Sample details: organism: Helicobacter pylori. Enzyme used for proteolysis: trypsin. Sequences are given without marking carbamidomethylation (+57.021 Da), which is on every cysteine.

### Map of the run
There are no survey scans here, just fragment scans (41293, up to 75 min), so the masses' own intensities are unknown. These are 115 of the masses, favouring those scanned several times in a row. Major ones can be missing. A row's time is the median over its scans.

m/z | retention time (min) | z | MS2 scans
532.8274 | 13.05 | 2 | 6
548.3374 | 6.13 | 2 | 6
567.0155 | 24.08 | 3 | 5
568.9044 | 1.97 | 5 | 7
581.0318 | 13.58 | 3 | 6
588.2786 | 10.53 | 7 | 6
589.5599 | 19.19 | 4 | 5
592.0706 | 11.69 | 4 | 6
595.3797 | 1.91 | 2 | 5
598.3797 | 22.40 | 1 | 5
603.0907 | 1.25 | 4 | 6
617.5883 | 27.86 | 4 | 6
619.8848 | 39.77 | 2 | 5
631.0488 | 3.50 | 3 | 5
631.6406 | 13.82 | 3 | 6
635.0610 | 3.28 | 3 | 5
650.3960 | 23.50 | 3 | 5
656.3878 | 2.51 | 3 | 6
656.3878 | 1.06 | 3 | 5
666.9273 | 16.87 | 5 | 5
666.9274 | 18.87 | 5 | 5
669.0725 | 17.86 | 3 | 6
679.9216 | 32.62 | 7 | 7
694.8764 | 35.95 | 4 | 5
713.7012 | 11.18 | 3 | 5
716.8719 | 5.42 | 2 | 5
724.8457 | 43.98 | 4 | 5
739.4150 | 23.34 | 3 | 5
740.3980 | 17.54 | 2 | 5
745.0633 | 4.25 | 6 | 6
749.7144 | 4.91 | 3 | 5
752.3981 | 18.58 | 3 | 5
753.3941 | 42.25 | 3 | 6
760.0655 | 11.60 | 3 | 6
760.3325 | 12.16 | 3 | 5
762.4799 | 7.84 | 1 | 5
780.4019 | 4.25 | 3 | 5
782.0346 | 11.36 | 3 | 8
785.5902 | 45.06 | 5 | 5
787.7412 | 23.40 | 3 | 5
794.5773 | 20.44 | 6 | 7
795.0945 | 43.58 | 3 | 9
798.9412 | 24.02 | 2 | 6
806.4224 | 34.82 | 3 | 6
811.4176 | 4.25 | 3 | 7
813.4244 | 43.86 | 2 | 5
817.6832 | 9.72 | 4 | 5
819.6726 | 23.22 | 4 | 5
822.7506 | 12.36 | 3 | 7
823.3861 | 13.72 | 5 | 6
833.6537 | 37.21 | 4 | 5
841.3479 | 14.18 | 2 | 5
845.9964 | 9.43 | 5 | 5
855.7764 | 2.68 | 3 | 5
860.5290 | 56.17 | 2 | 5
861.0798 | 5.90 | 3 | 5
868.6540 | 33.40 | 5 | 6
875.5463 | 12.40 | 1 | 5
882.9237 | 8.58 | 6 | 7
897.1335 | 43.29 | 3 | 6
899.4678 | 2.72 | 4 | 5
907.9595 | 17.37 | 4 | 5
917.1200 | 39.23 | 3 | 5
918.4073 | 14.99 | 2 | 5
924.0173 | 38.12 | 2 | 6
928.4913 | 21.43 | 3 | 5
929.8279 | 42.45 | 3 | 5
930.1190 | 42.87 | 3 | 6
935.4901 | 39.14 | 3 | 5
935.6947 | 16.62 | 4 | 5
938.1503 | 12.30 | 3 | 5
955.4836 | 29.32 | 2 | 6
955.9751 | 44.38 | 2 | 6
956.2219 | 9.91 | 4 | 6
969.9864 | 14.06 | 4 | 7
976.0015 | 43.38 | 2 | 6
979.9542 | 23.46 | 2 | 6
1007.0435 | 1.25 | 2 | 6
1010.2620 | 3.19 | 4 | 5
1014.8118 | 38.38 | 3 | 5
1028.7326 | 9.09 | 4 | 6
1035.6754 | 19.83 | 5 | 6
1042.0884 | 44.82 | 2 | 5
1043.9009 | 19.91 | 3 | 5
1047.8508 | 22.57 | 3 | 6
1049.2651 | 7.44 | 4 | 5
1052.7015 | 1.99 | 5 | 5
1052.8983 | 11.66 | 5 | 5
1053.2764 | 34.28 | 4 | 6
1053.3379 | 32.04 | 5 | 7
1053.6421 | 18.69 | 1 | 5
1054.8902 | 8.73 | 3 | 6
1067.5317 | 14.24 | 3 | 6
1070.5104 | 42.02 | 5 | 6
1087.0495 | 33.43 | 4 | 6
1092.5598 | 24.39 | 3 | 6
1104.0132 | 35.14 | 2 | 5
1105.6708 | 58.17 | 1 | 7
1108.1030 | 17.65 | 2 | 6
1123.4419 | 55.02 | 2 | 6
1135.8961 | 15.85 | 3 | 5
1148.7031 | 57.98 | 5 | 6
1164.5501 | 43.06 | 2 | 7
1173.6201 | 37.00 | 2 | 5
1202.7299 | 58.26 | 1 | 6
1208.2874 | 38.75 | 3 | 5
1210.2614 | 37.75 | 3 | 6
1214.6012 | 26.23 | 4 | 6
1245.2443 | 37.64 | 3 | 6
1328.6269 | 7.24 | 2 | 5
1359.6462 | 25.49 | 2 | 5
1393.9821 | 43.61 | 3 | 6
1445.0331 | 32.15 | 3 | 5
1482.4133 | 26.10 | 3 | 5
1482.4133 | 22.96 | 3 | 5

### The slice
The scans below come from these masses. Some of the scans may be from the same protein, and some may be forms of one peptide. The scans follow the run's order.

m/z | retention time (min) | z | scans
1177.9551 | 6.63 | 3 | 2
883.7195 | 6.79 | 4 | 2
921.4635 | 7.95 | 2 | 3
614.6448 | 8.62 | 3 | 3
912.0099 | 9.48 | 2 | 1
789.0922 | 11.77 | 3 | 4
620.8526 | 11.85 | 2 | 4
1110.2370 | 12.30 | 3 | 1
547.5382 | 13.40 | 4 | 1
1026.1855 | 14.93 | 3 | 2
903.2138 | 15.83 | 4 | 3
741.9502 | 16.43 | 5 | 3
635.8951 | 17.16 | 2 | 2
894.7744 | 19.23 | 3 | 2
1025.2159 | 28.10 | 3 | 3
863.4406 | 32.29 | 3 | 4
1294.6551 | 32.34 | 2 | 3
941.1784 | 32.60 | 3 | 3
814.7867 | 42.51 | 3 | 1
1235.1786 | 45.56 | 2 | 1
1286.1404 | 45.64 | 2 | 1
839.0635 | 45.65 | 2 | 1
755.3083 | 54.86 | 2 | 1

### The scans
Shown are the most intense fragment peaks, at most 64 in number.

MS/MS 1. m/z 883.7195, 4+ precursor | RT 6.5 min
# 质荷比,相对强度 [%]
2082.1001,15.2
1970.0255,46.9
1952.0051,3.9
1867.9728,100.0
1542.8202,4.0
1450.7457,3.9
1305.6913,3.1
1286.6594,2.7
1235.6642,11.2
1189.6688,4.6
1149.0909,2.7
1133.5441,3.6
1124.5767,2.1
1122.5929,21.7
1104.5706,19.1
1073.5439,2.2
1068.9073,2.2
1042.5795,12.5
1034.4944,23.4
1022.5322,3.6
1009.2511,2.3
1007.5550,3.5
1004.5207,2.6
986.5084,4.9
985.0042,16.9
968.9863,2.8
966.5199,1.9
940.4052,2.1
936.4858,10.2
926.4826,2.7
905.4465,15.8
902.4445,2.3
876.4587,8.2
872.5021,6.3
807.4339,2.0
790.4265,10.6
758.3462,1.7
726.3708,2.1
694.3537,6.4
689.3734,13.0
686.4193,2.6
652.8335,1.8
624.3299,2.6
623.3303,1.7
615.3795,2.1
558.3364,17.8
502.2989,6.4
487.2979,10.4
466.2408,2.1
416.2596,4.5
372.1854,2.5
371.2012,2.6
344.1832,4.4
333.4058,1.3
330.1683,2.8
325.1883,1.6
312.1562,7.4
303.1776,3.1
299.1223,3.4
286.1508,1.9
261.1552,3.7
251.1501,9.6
Identified fragments: 251.15 is internal HL, 261.16 is y(2), 312.16 is b(3)-H2O, 330.17 is b(3), 371.20 is y(3)-H2O, 372.19 is y(3)-NH3, 502.30 is y(4), 615.38 is y(5), 623.33 is y(16)^3, 652.83 is b(13)-H2O^2, 686.42 is y(6), 872.50 is y(7), 876.46 is b(9)-H2O, 985.00 is y(17)^2, 986.51 is b(19)-H2O^2, 1007.56 is b(10), 1104.57 is b(11)-H2O, 1122.59 is b(11), 1149.09 is y(20)^2, 1189.67 is y(10), 1235.66 is b(12), 1450.75 is b(14), 1542.82 is y(13), 1867.97 is y(16), 1952.01 is y(17)-NH3, 2082.10 is y(18)
Proposed peptide: ESLVSAGHLLDISQITPIDSEHFGLWALLQNK (90%)

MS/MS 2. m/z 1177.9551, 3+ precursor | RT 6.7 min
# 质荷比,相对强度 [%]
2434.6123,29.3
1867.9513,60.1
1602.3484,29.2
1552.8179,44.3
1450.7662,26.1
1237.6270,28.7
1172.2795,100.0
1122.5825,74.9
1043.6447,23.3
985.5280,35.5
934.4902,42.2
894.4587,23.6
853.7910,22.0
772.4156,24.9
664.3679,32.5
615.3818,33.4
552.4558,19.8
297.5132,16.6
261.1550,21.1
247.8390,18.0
The same neutral mass as scan 1, at another charge and at about the same time. The peaks in common include that scan's b(11), b(14), y(2), y(5) and y(16).
Identified fragments: 261.16 is y(2), 615.38 is y(5), 894.46 is b(9), 934.49 is y(16)^2, 1122.58 is b(11), 1172.28 is p-NH3^3, 1450.77 is b(14), 1867.95 is y(16)
Proposed peptide: ESLVSAGHLLDISQITPIDSEHFGLWALLQNK (60%)

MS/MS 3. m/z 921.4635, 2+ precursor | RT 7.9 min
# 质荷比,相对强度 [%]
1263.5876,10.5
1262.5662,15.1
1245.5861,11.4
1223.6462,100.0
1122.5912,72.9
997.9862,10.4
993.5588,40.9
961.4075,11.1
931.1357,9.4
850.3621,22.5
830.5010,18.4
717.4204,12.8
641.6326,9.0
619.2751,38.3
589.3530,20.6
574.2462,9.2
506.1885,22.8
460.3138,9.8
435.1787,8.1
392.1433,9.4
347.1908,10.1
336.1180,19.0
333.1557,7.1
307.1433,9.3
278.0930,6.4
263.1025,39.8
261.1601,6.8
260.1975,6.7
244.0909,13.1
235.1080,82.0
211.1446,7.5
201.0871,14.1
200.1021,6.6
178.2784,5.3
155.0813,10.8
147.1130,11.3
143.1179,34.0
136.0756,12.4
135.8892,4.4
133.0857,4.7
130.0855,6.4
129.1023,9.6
Identified fragments: 129.10 is y(1)-H2O, 130.09 is y(1)-NH3, 136.08 is Imm-Y, 147.11 is y(1), 235.11 is a(2), 244.09 is internal EN, 260.20 is y(2), 263.10 is b(2), 392.14 is b(3), 460.31 is y(4), 506.19 is b(4), 589.35 is y(5), 619.28 is b(5), 717.42 is y(6), 830.50 is y(7), 993.56 is y(8), 1122.59 is y(9), 1223.65 is y(10)
Proposed peptide: DFENLTEYLQESLLK (99%)

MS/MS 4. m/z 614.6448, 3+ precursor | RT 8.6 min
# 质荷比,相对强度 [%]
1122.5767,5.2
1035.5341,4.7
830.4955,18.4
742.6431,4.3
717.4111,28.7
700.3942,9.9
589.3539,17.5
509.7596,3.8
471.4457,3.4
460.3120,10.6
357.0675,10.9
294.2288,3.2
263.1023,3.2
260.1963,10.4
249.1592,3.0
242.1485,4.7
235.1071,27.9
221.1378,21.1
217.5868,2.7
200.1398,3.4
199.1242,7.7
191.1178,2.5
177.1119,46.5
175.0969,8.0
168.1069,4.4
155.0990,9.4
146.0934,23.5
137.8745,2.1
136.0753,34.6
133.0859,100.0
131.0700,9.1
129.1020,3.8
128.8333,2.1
The same neutral mass as scan 3, in a different charge state. Shared peaks include scan 3's b(2), y(2), y(4), y(5), y(6) and y(7).
Identified fragments: 129.10 is y(1)-H2O, 136.08 is Imm-Y, 235.11 is a(2), 260.20 is y(2), 263.10 is b(2), 460.31 is y(4), 589.35 is y(5), 717.41 is y(6), 830.50 is y(7)
Proposed peptide: DFENLTEYLQESLLK (99%)

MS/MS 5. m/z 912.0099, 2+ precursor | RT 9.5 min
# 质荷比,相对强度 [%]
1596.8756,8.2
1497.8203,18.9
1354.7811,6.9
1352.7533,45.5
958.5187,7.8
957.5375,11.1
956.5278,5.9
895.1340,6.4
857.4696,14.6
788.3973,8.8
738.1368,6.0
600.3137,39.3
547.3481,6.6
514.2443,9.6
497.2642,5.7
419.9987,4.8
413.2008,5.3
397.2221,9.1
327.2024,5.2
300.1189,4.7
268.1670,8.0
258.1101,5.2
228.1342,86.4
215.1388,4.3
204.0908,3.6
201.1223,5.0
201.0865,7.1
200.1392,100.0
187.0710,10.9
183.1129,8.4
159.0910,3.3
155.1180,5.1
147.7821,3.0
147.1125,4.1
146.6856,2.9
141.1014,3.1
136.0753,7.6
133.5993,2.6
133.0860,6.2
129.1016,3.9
Identified fragments: 129.10 is y(1)-H2O, 136.08 is Imm-Y, 147.11 is y(1), 159.09 is Imm-W, 183.11 is internal SL-H2O, 200.14 is a(2), 201.12 is internal SL, 228.13 is b(2), 327.20 is b(3), 397.22 is internal PWI, 547.35 is y(5), 857.47 is y(7), 956.53 is y(8), 1352.75 is y(11)
Proposed peptide: NIVGSPWIVYFSLSLK (90%)

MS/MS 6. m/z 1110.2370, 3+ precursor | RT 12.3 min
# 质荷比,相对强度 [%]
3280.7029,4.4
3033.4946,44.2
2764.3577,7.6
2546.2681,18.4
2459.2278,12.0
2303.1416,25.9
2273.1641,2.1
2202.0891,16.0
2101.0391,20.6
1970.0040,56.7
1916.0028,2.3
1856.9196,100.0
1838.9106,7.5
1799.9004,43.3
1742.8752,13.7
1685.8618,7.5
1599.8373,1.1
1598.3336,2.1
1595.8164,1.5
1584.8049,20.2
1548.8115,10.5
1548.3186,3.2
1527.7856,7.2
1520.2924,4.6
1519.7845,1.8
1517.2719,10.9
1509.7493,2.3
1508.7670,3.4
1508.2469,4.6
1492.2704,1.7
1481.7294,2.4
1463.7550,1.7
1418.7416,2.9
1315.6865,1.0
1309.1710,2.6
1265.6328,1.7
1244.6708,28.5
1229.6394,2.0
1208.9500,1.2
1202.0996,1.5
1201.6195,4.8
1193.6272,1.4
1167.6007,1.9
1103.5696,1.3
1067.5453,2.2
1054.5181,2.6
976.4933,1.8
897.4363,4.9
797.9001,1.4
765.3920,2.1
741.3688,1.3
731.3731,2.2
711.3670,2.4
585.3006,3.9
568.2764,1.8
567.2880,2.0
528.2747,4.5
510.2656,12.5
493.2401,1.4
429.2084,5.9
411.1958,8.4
Identified fragments: no ion series assigned
Proposed peptide: not identified

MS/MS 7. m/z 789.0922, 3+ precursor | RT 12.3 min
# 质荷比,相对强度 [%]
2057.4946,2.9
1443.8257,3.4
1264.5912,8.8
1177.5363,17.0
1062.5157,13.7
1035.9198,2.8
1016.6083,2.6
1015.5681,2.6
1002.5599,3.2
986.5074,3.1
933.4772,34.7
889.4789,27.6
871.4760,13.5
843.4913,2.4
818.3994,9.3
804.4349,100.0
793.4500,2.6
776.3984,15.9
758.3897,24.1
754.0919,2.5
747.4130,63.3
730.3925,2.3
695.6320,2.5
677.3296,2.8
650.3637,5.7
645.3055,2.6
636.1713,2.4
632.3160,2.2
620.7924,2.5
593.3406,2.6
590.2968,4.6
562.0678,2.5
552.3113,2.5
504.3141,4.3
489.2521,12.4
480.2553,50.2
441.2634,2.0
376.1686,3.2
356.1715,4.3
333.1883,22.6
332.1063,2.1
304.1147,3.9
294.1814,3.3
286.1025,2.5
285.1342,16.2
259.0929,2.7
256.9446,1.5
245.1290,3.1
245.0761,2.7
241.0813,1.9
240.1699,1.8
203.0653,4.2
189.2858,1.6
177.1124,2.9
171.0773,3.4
Identified fragments: 203.07 is internal SD, 241.08 is internal EE-H2O, 245.08 is internal DE, 245.13 is internal PF, 259.09 is internal EE, 286.10 is internal TSD-H2O, 304.11 is internal TSD, 332.11 is internal SDE, 333.19 is y(3), 480.26 is y(4), 593.34 is y(5), 650.36 is y(6), 730.39 is y(7)-NH3, 747.41 is y(7), 804.43 is y(8), 933.48 is y(9), 1062.52 is y(10), 1177.54 is y(11), 1264.59 is y(12)
Proposed peptide: TPFLLSILLTSDEEGPGIFGTR as its M+2 isotope (90%)

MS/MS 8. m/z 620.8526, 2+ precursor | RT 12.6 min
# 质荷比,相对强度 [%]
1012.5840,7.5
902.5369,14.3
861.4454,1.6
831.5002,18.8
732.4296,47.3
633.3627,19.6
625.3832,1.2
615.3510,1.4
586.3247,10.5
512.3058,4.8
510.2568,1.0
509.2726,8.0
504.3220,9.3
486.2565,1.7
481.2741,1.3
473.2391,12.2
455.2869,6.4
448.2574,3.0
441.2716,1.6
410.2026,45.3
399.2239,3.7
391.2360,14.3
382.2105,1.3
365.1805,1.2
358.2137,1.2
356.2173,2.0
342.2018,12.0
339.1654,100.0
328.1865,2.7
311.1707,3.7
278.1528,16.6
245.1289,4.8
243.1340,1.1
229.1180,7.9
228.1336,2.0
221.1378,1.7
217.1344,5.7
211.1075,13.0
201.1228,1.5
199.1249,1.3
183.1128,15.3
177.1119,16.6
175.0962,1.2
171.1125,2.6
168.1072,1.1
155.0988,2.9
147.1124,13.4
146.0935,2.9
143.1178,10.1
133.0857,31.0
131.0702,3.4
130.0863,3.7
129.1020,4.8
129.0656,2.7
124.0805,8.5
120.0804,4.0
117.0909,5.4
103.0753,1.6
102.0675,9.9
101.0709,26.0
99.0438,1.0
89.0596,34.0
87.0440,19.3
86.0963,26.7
Identified fragments: 86.10 is Imm-L/I, 101.07 is Imm-Q, 129.10 is y(1)-H2O, 130.09 is y(1)-NH3, 143.12 is internal AV-CO, 147.11 is y(1), 171.11 is internal AV, 183.11 is a(2), 201.12 is internal VE-CO, 211.11 is b(2), 217.13 is internal LM-CO, 228.13 is internal VQ, 229.12 is internal VE, 243.13 is internal EI, 245.13 is internal LM, 278.15 is y(2), 311.17 is a(3), 328.19 is internal VVE, 339.17 is b(3), 342.20 is internal VEI, 356.22 is internal EIL, 358.21 is internal ILM, 382.21 is a(4), 391.24 is y(3), 399.22 is internal AVVE, 410.20 is b(4), 441.27 is internal VVEI, 455.29 is internal VEIL, 481.27 is a(5), 504.32 is y(4), 509.27 is b(5), 615.35 is y(5)-H2O, 633.36 is y(5), 732.43 is y(6), 831.50 is y(7), 902.54 is y(8), 1012.58 is y(9)-H2O
Proposed peptide: [Gln->pyro-Glu]-QVQAVVEILMK (99%)

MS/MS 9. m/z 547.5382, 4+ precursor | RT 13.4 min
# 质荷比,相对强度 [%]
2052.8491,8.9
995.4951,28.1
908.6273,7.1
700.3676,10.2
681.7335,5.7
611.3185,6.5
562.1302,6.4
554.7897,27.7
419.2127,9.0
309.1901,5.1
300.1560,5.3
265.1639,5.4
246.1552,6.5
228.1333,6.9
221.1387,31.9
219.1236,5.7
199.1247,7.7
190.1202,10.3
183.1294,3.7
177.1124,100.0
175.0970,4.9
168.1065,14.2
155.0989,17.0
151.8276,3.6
Identified fragments: no ion series assigned
Proposed peptide: none found

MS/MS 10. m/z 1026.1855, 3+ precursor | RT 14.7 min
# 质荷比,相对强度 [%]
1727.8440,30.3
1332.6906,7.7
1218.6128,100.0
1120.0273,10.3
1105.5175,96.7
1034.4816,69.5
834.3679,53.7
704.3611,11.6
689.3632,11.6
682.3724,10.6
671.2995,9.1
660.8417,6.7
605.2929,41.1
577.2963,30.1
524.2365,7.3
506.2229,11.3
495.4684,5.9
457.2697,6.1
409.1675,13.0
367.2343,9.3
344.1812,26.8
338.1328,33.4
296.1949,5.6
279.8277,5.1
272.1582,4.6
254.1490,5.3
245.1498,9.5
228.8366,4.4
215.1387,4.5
Identified fragments: 215.14 is internal TI, 254.15 is internal GTI-H2O, 272.16 is internal GTI, 296.19 is internal PVV, 338.13 is b(3), 367.23 is internal APVV, 409.17 is b(4), 506.22 is b(5), 524.24 is y(4), 577.30 is a(6), 605.29 is b(6), 671.30 is y(5), 682.37 is internal PVVEEK, 704.36 is b(7), 834.37 is y(6), 1034.48 is y(8), 1105.52 is y(9), 1218.61 is y(10), 1727.84 is b(17)-H2O
Proposed peptide: [Gln->pyro-Glu]-QEPAPVVEEKPAIESGTIIASIYFDFDK (90%)

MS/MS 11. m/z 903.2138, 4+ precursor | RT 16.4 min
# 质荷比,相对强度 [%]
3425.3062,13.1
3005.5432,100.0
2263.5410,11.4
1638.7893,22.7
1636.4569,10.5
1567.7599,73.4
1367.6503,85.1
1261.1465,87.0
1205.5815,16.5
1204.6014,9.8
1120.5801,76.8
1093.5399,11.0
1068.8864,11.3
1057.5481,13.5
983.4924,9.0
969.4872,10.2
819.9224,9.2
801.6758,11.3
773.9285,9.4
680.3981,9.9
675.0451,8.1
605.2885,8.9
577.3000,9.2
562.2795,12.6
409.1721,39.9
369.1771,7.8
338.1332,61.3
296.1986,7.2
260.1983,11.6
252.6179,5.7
Relative to scan 10, the neutral mass is about 533.29 Da heavier. The peaks in common include that scan's b(3), b(4) and b(6). Moved by the same mass: that scan's y(4) to 1057.55 (y(8) here), y(5) to 1204.60 (y(9) here), y(6) to 1367.65 (y(10) here), y(8) to 1567.76 (y(12) here), y(9) to 1638.79 (y(13) here).
Identified fragments: 260.20 is y(2), 296.20 is internal PVV, 338.13 is b(3), 409.17 is b(4), 577.30 is a(6), 605.29 is b(6), 675.05 is y(17)^3, 680.40 is y(5), 819.92 is y(13)^2, 969.49 is y(25)^3, 983.49 is y(16)^2, 1057.55 is y(8), 1204.60 is y(9), 1367.65 is y(10), 1567.76 is y(12), 1638.79 is y(13), 3005.54 is y(26)
Proposed peptide: [Gln->pyro-Glu]-QEPAPVVEEKPAIESGTIIASIYFDFDKYEIK (90%)

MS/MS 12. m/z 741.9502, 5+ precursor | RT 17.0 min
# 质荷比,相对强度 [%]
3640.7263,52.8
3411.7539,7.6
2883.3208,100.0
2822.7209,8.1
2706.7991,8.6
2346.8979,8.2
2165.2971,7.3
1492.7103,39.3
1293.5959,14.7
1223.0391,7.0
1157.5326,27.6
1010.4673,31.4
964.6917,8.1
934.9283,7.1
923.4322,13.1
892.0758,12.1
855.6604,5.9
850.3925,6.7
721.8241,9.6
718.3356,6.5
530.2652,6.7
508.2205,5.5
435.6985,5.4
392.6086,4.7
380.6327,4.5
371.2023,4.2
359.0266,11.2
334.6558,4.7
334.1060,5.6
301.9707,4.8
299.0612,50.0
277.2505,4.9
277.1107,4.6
Identified fragments: 334.11 is b(3), 530.27 is b(5)-CH4SO, 718.34 is y(17)^3, 850.39 is b(21)^3, 923.43 is y(7), 934.93 is y(15)^2, 1010.47 is y(8), 1157.53 is y(9), 1492.71 is y(12), 2883.32 is y(23)
Proposed peptide: M[Oxidation]ADFLTKPIEEVYHFFNDPTHFSYLNEQEK (90%)

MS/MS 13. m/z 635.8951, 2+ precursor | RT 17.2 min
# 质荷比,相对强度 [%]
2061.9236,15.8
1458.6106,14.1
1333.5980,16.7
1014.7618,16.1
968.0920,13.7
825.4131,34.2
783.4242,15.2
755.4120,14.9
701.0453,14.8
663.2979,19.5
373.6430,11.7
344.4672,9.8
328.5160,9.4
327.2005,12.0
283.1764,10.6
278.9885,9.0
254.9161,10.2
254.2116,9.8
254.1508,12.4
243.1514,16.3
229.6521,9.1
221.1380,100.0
Identified fragments: no ion series assigned
Proposed peptide: none found

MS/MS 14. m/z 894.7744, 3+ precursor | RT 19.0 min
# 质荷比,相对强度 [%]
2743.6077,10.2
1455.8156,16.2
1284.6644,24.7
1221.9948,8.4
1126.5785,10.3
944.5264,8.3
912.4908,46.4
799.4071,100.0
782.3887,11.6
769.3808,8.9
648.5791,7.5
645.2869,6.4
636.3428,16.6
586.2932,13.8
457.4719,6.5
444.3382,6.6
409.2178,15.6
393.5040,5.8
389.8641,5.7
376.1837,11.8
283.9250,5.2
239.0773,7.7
Identified fragments: no ion series assigned
Proposed peptide: unassigned

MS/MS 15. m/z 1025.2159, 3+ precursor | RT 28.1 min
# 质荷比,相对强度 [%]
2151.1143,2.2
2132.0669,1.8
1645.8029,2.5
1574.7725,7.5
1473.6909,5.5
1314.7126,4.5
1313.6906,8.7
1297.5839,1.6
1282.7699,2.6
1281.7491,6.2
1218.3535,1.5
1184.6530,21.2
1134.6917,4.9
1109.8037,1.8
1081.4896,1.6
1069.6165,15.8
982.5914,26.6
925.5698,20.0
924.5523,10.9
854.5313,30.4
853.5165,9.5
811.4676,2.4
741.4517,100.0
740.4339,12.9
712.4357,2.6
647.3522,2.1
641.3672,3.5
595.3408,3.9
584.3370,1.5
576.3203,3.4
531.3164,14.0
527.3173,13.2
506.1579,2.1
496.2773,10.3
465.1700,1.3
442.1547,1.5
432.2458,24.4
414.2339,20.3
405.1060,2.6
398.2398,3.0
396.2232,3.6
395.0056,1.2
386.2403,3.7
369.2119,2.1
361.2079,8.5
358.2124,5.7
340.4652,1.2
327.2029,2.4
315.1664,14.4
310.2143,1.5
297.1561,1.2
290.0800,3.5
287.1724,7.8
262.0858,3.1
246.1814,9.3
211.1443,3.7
Identified fragments: 211.14 is internal PI, 246.18 is y(2), 262.09 is internal TC, 287.17 is a(4), 290.08 is internal CE, 297.16 is b(4)-H2O, 310.21 is internal PIV, 315.17 is b(4), 327.20 is internal GGIV, 358.21 is internal PIF, 361.21 is y(3), 386.24 is a(5), 396.22 is b(5)-H2O, 405.11 is internal CED, 414.23 is b(5), 432.25 is y(4), 496.28 is internal PIVAD, 506.16 is internal TCED, 527.32 is b(6), 531.32 is y(5), 576.32 is internal PIFFA, 584.34 is b(7), 595.34 is internal PIVADV, 641.37 is b(8), 712.44 is a(9), 740.43 is b(9), 741.45 is y(7), 853.52 is b(10), 854.53 is y(8), 924.55 is b(11), 925.57 is y(9), 982.59 is y(10), 1069.62 is y(11), 1134.69 is b(13), 1184.65 is y(12), 1281.75 is b(14), 1282.77 is b(14) iso1, 1313.69 is y(13), 1314.71 is y(13) iso1, 1574.77 is y(15), 1645.80 is y(16), 2132.07 is y(20)-H2O
Proposed peptide: SGGIVIGGVIAPIFFATCEDSGALPIVADVK (99%)

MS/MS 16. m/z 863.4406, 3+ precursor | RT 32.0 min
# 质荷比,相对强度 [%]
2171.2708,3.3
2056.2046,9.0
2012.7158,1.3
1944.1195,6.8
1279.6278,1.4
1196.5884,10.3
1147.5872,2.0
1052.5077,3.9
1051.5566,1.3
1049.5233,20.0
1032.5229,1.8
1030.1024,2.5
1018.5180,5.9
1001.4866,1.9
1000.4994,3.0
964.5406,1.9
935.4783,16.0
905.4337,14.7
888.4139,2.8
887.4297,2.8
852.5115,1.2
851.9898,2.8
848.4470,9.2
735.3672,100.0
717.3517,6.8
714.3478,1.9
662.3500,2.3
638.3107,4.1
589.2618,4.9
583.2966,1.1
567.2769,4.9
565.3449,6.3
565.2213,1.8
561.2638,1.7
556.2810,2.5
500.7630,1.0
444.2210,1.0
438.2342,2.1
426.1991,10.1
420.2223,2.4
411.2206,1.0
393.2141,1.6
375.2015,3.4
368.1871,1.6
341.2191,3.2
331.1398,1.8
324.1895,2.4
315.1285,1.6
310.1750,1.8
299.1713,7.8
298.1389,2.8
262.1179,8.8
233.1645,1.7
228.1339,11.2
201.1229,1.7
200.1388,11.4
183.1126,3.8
Identified fragments: 183.11 is internal IS-H2O, 200.14 is a(2), 201.12 is internal IS, 228.13 is b(2), 262.12 is internal FN, 298.14 is internal PAE, 310.18 is y(2), 315.13 is internal AQD, 324.19 is b(3)-NH3, 341.22 is b(3), 368.19 is y(6)^2, 375.20 is internal IFN, 411.22 is b(4)-NH3, 420.22 is y(3)-H2O, 426.20 is internal PAEQ, 438.23 is y(3), 567.28 is y(4), 589.26 is internal PAEQY, 638.31 is y(5), 662.35 is b(6), 717.35 is y(6)-H2O, 735.37 is y(6), 848.45 is y(7), 887.43 is b(8)-H2O, 888.41 is b(8)-NH3, 905.43 is b(8), 935.48 is y(8), 1000.50 is b(9)-H2O, 1001.49 is b(9)-NH3, 1018.52 is b(9), 1049.52 is y(9), 1147.59 is b(10)-H2O, 1196.59 is y(10), 1279.63 is b(11)
Proposed peptide: QVISYAQDIFNLFNSIPAEQYK (99%)

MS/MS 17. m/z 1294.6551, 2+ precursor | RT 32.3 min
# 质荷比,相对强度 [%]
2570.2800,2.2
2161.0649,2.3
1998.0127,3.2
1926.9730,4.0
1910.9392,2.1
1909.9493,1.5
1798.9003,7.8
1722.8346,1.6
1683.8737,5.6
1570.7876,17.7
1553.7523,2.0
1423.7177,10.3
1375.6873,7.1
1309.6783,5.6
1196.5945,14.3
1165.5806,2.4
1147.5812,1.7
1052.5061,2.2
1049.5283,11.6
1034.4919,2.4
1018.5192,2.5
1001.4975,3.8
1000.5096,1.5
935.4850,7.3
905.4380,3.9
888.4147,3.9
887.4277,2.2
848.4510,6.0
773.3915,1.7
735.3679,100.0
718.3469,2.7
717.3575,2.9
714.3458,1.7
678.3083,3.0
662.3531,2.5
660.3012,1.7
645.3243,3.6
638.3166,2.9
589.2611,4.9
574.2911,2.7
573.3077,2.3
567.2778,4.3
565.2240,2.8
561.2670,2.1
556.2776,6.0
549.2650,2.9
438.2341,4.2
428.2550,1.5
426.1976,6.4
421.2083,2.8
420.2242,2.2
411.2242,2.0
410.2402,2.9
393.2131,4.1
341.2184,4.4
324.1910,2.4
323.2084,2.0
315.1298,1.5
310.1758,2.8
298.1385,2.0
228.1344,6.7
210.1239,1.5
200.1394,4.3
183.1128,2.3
Same neutral mass as scan 16, at another charge and at about the same time. Shared peaks include that scan's y(3), y(4), y(5), y(6), y(7), y(8), y(9) and y(10).
Identified fragments: 200.14 is a(2), 210.12 is b(2)-H2O, 228.13 is b(2), 298.14 is internal PAE, 310.18 is y(2), 315.13 is internal AQD, 323.21 is b(3)-H2O, 324.19 is b(3)-NH3, 341.22 is b(3), 410.24 is b(4)-H2O, 411.22 is b(4)-NH3, 420.22 is y(3)-H2O, 421.21 is y(3)-NH3, 426.20 is internal PAEQ, 428.26 is b(4), 438.23 is y(3), 549.27 is y(4)-H2O, 567.28 is y(4), 573.31 is b(5)-H2O, 574.29 is b(5)-NH3, 589.26 is internal PAEQY, 638.32 is y(5), 645.32 is b(6)-NH3, 662.35 is b(6), 717.36 is y(6)-H2O, 718.35 is y(6)-NH3, 735.37 is y(6), 773.39 is b(7)-NH3, 848.45 is y(7), 887.43 is b(8)-H2O, 888.41 is b(8)-NH3, 905.44 is b(8), 935.49 is y(8), 1000.51 is b(9)-H2O, 1001.50 is b(9)-NH3, 1018.52 is b(9), 1049.53 is y(9), 1147.58 is b(10)-H2O, 1165.58 is b(10), 1196.59 is y(10), 1309.68 is y(11), 1375.69 is b(12)-NH3, 1423.72 is y(12), 1553.75 is y(13)-NH3, 1570.79 is y(13), 1683.87 is y(14), 1722.83 is b(15)-H2O, 1798.90 is y(15), 1909.95 is y(16)-NH3, 1910.94 is y(16)-NH3 iso1, 1926.97 is y(16), 1998.01 is y(17), 2161.06 is y(18)
Proposed peptide: QVISYAQDIFNLFNSIPAEQYK (99%)

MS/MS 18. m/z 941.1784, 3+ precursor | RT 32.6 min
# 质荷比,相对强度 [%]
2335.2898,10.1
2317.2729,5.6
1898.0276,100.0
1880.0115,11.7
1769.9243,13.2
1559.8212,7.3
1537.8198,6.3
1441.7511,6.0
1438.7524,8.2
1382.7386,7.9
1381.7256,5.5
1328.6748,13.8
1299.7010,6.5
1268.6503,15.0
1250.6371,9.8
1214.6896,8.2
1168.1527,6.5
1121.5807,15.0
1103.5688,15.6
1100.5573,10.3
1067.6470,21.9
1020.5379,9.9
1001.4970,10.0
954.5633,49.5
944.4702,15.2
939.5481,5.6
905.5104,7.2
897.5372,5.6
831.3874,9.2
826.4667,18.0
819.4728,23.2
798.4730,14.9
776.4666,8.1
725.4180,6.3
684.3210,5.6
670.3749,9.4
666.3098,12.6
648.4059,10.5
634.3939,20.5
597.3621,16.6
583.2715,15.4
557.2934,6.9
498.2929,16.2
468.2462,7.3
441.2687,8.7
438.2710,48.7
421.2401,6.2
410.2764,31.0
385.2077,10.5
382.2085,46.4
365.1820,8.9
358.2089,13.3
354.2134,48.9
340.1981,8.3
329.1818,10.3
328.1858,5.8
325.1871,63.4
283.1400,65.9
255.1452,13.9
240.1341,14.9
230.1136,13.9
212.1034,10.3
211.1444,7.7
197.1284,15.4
Identified fragments: no ion series assigned
Proposed peptide: unknown

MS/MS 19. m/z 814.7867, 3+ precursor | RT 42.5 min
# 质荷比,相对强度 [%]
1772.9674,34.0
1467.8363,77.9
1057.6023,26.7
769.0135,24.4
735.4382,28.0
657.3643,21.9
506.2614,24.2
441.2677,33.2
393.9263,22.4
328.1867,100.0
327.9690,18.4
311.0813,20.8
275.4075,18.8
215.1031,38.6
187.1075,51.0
Identified fragments: 187.11 is a(2), 215.10 is b(2), 328.19 is b(3), 441.27 is b(4), 1467.84 is b(13)
Proposed peptide: DVIINQKITDIVDNLSSAVSVAK (60%)

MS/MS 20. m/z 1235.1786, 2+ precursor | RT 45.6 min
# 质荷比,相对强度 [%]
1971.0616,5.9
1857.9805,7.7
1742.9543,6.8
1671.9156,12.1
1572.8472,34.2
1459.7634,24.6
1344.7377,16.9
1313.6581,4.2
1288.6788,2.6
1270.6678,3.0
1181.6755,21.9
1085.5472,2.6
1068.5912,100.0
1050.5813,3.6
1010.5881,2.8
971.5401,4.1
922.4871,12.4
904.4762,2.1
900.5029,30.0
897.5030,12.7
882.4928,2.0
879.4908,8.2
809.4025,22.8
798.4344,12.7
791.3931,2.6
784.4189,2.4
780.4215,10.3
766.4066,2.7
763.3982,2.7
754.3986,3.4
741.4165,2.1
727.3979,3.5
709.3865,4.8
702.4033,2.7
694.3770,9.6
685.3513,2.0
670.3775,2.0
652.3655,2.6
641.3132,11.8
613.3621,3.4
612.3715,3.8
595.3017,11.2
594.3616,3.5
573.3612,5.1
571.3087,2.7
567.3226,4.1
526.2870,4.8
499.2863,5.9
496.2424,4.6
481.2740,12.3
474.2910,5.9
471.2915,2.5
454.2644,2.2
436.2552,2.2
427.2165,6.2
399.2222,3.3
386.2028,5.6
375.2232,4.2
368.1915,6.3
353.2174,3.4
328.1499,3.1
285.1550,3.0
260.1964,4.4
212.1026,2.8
Identified fragments: 260.20 is y(2), 285.16 is b(3), 328.15 is internal PTE, 368.19 is b(4)-H2O, 375.22 is y(3), 386.20 is b(4), 399.22 is internal LDAV, 427.22 is internal PTEV, 471.29 is a(5), 474.29 is y(4), 481.27 is b(5)-H2O, 496.24 is internal PAPTE, 499.29 is b(5), 526.29 is internal PTEVV, 573.36 is y(5), 594.36 is b(6)-H2O, 595.30 is internal PAPTEV, 612.37 is b(6), 641.31 is internal PTEVVD, 702.40 is y(6), 709.39 is b(7)-H2O, 727.40 is b(7), 780.42 is b(8)-H2O, 798.43 is b(8), 879.49 is b(9)-H2O, 882.49 is y(8)-H2O, 897.50 is b(9), 900.50 is y(8), 971.54 is y(9), 1010.59 is b(10), 1050.58 is y(10)-H2O, 1068.59 is y(10), 1181.68 is y(11), 1270.67 is b(12)-H2O, 1288.68 is b(12), 1344.74 is y(12), 1459.76 is y(13), 1572.85 is y(14), 1671.92 is y(15), 1742.95 is y(16), 1857.98 is y(17), 1971.06 is y(18)
Proposed peptide: GVQTLLDAVIDYLPAPTEVVDIK (99%)

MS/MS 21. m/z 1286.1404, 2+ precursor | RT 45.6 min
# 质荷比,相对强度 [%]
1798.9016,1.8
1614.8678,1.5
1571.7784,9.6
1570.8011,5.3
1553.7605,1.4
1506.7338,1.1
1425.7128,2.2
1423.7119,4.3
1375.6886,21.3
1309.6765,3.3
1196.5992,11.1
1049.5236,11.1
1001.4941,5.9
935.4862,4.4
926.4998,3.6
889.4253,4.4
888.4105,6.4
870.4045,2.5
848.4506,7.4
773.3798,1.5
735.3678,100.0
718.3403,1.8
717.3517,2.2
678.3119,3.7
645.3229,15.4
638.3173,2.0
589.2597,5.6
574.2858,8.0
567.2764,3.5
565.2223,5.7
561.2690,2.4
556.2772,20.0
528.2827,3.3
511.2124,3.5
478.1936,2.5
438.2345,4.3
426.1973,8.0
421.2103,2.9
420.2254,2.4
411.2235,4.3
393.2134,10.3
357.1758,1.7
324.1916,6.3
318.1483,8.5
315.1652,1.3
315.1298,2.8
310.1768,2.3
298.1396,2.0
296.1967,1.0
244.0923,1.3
Against scan 17, this peptide measures about 17.03 Da lighter. Shared peaks include scan 17's y(7), y(8), y(9), y(10), y(11), y(12), y(13) and y(15). Shifted by that mass: scan 17's b(3) to 324.19, b(4) to 411.22, b(6) to 645.32, b(8) to 888.41, b(9) to 1001.49.
Identified fragments: 244.09 is internal QD, 296.20 is a(3), 298.14 is internal PAE, 310.18 is y(2), 315.13 is internal AQD, 315.17 is internal NSI, 324.19 is b(3), 357.18 is internal QDI, 393.21 is b(4)-H2O, 411.22 is b(4), 420.23 is y(3)-H2O, 421.21 is y(3)-NH3, 426.20 is internal PAEQ, 438.23 is y(3), 478.19 is internal YAQD, 556.28 is b(5)-H2O, 567.28 is y(4), 574.29 is b(5), 589.26 is internal PAEQY, 638.32 is y(5), 645.32 is b(6), 717.35 is y(6)-H2O, 718.34 is y(6)-NH3, 735.37 is y(6), 773.38 is b(7), 848.45 is y(7), 870.40 is b(8)-H2O, 888.41 is b(8), 889.43 is b(8) iso1, 935.49 is y(8), 1001.49 is b(9), 1049.52 is y(9), 1196.60 is y(10), 1309.68 is y(11), 1375.69 is b(12), 1423.71 is y(12), 1553.76 is y(13)-NH3, 1570.80 is y(13), 1571.78 is y(13) iso1, 1798.90 is y(15)
Proposed peptide: [Gln->pyro-Glu]-QVISYAQDIFNLFNSIPAEQYK (99%)

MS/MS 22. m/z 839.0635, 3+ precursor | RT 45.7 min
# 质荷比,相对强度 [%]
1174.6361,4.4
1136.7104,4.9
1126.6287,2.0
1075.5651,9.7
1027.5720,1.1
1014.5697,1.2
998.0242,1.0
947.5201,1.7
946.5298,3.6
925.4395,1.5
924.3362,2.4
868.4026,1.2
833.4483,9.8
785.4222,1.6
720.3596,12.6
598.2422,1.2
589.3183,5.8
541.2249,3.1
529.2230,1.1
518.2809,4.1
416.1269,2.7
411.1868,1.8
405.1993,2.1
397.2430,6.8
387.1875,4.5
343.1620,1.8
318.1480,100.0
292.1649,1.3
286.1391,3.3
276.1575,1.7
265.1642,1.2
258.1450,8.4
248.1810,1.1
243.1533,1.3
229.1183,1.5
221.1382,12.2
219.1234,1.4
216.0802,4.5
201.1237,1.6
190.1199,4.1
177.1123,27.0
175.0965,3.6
Identified fragments: 258.15 is b(3), 276.16 is y(2), 541.22 is y(10)-NH3^2, 598.24 is y(11)-H2O^2, 947.52 is b(9), 1075.57 is b(10)
Proposed peptide: ASVYDVLQAQNIDGLM[Oxidation]GNNGYEK (60%)

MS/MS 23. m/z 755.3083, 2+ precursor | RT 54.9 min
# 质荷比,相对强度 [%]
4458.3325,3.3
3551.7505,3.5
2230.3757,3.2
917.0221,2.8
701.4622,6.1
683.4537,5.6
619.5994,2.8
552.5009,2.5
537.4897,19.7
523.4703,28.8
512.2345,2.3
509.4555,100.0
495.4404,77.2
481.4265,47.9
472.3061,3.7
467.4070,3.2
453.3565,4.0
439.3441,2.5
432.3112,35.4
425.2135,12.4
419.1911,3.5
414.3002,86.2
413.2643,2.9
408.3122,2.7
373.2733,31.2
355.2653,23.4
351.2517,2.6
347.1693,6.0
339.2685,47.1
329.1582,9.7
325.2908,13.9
Identified fragments: no ion series assigned
Proposed peptide: unknown

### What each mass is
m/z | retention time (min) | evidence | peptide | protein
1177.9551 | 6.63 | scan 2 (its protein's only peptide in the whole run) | ESLVSAGHLLDISQITPIDSEHFGLWALLQNK (uncertain) | dxr, if the peptide is right (rests on one peptide)
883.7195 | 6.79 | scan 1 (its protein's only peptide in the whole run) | ESLVSAGHLLDISQITPIDSEHFGLWALLQNK | dxr (rests on one peptide)
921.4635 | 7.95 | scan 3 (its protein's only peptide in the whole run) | DFENLTEYLQESLLK | D,D-heptose 1,7-bisphosphate phosphatase (A0A496JBH8) (rests on one peptide)
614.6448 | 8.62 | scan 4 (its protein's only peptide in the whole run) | DFENLTEYLQESLLK | D,D-heptose 1,7-bisphosphate phosphatase (A0A496JBH8) (rests on one peptide)
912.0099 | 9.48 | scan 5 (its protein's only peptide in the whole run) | NIVGSPWIVYFSLSLK | lepB (rests on one peptide)
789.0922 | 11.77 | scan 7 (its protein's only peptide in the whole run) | TPFLLSILLTSDEEGPGIFGTR as its M+2 isotope | dapE (rests on one peptide)
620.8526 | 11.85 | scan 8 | [Gln->pyro-Glu]-QVQAVVEILMK | a variant or close relative of acnB
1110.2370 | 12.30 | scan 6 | unlabelled | -
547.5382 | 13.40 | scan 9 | unlabelled | -
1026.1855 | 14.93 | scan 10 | [Gln->pyro-Glu]-QEPAPVVEEKPAIESGTIIASIYFDFDK | OmpA family protein (A0A7K1P178)
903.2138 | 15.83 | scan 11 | [Gln->pyro-Glu]-QEPAPVVEEKPAIESGTIIASIYFDFDKYEIK | OmpA family protein (A0A7K1P178)
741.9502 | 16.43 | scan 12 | M[Oxidation]ADFLTKPIEEVYHFFNDPTHFSYLNEQEK | uvrA
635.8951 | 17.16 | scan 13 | unlabelled | -
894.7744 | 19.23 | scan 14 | unlabelled | -
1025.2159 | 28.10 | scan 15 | SGGIVIGGVIAPIFFATCEDSGALPIVADVK | acnB
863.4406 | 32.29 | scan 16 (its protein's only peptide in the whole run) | QVISYAQDIFNLFNSIPAEQYK | Outer membrane beta-barrel protein (A0AAE7ANM9) (rests on one peptide)
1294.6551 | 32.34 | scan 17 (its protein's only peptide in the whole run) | QVISYAQDIFNLFNSIPAEQYK | Outer membrane beta-barrel protein (A0AAE7ANM9) (rests on one peptide)
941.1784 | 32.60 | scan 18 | unlabelled | -
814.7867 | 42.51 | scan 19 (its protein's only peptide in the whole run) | DVIINQKITDIVDNLSSAVSVAK (uncertain) | a variant or close relative of cagA, if the peptide is right (rests on one peptide)
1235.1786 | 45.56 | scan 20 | GVQTLLDAVIDYLPAPTEVVDIK | fusA
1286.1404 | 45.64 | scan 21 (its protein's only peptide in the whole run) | [Gln->pyro-Glu]-QVISYAQDIFNLFNSIPAEQYK | Outer membrane beta-barrel protein (A0AAE7ANM9) (rests on one peptide)
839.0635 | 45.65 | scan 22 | ASVYDVLQAQNIDGLM[Oxidation]GNNGYEK (uncertain) | a variant or close relative of Toxin (A0ABD4B4R7), if the peptide is right
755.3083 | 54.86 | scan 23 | unlabelled | -

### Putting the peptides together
- Scans 8 and 15: 2 peptides of Aconitate hydratase B (acnB, P56418) or of its close relatives.
- Scans 10 and 11: 2 peptides of OmpA family protein (F7218_06335, A0A7K1P178). These scans cover residues 55-86 of its 179 residues.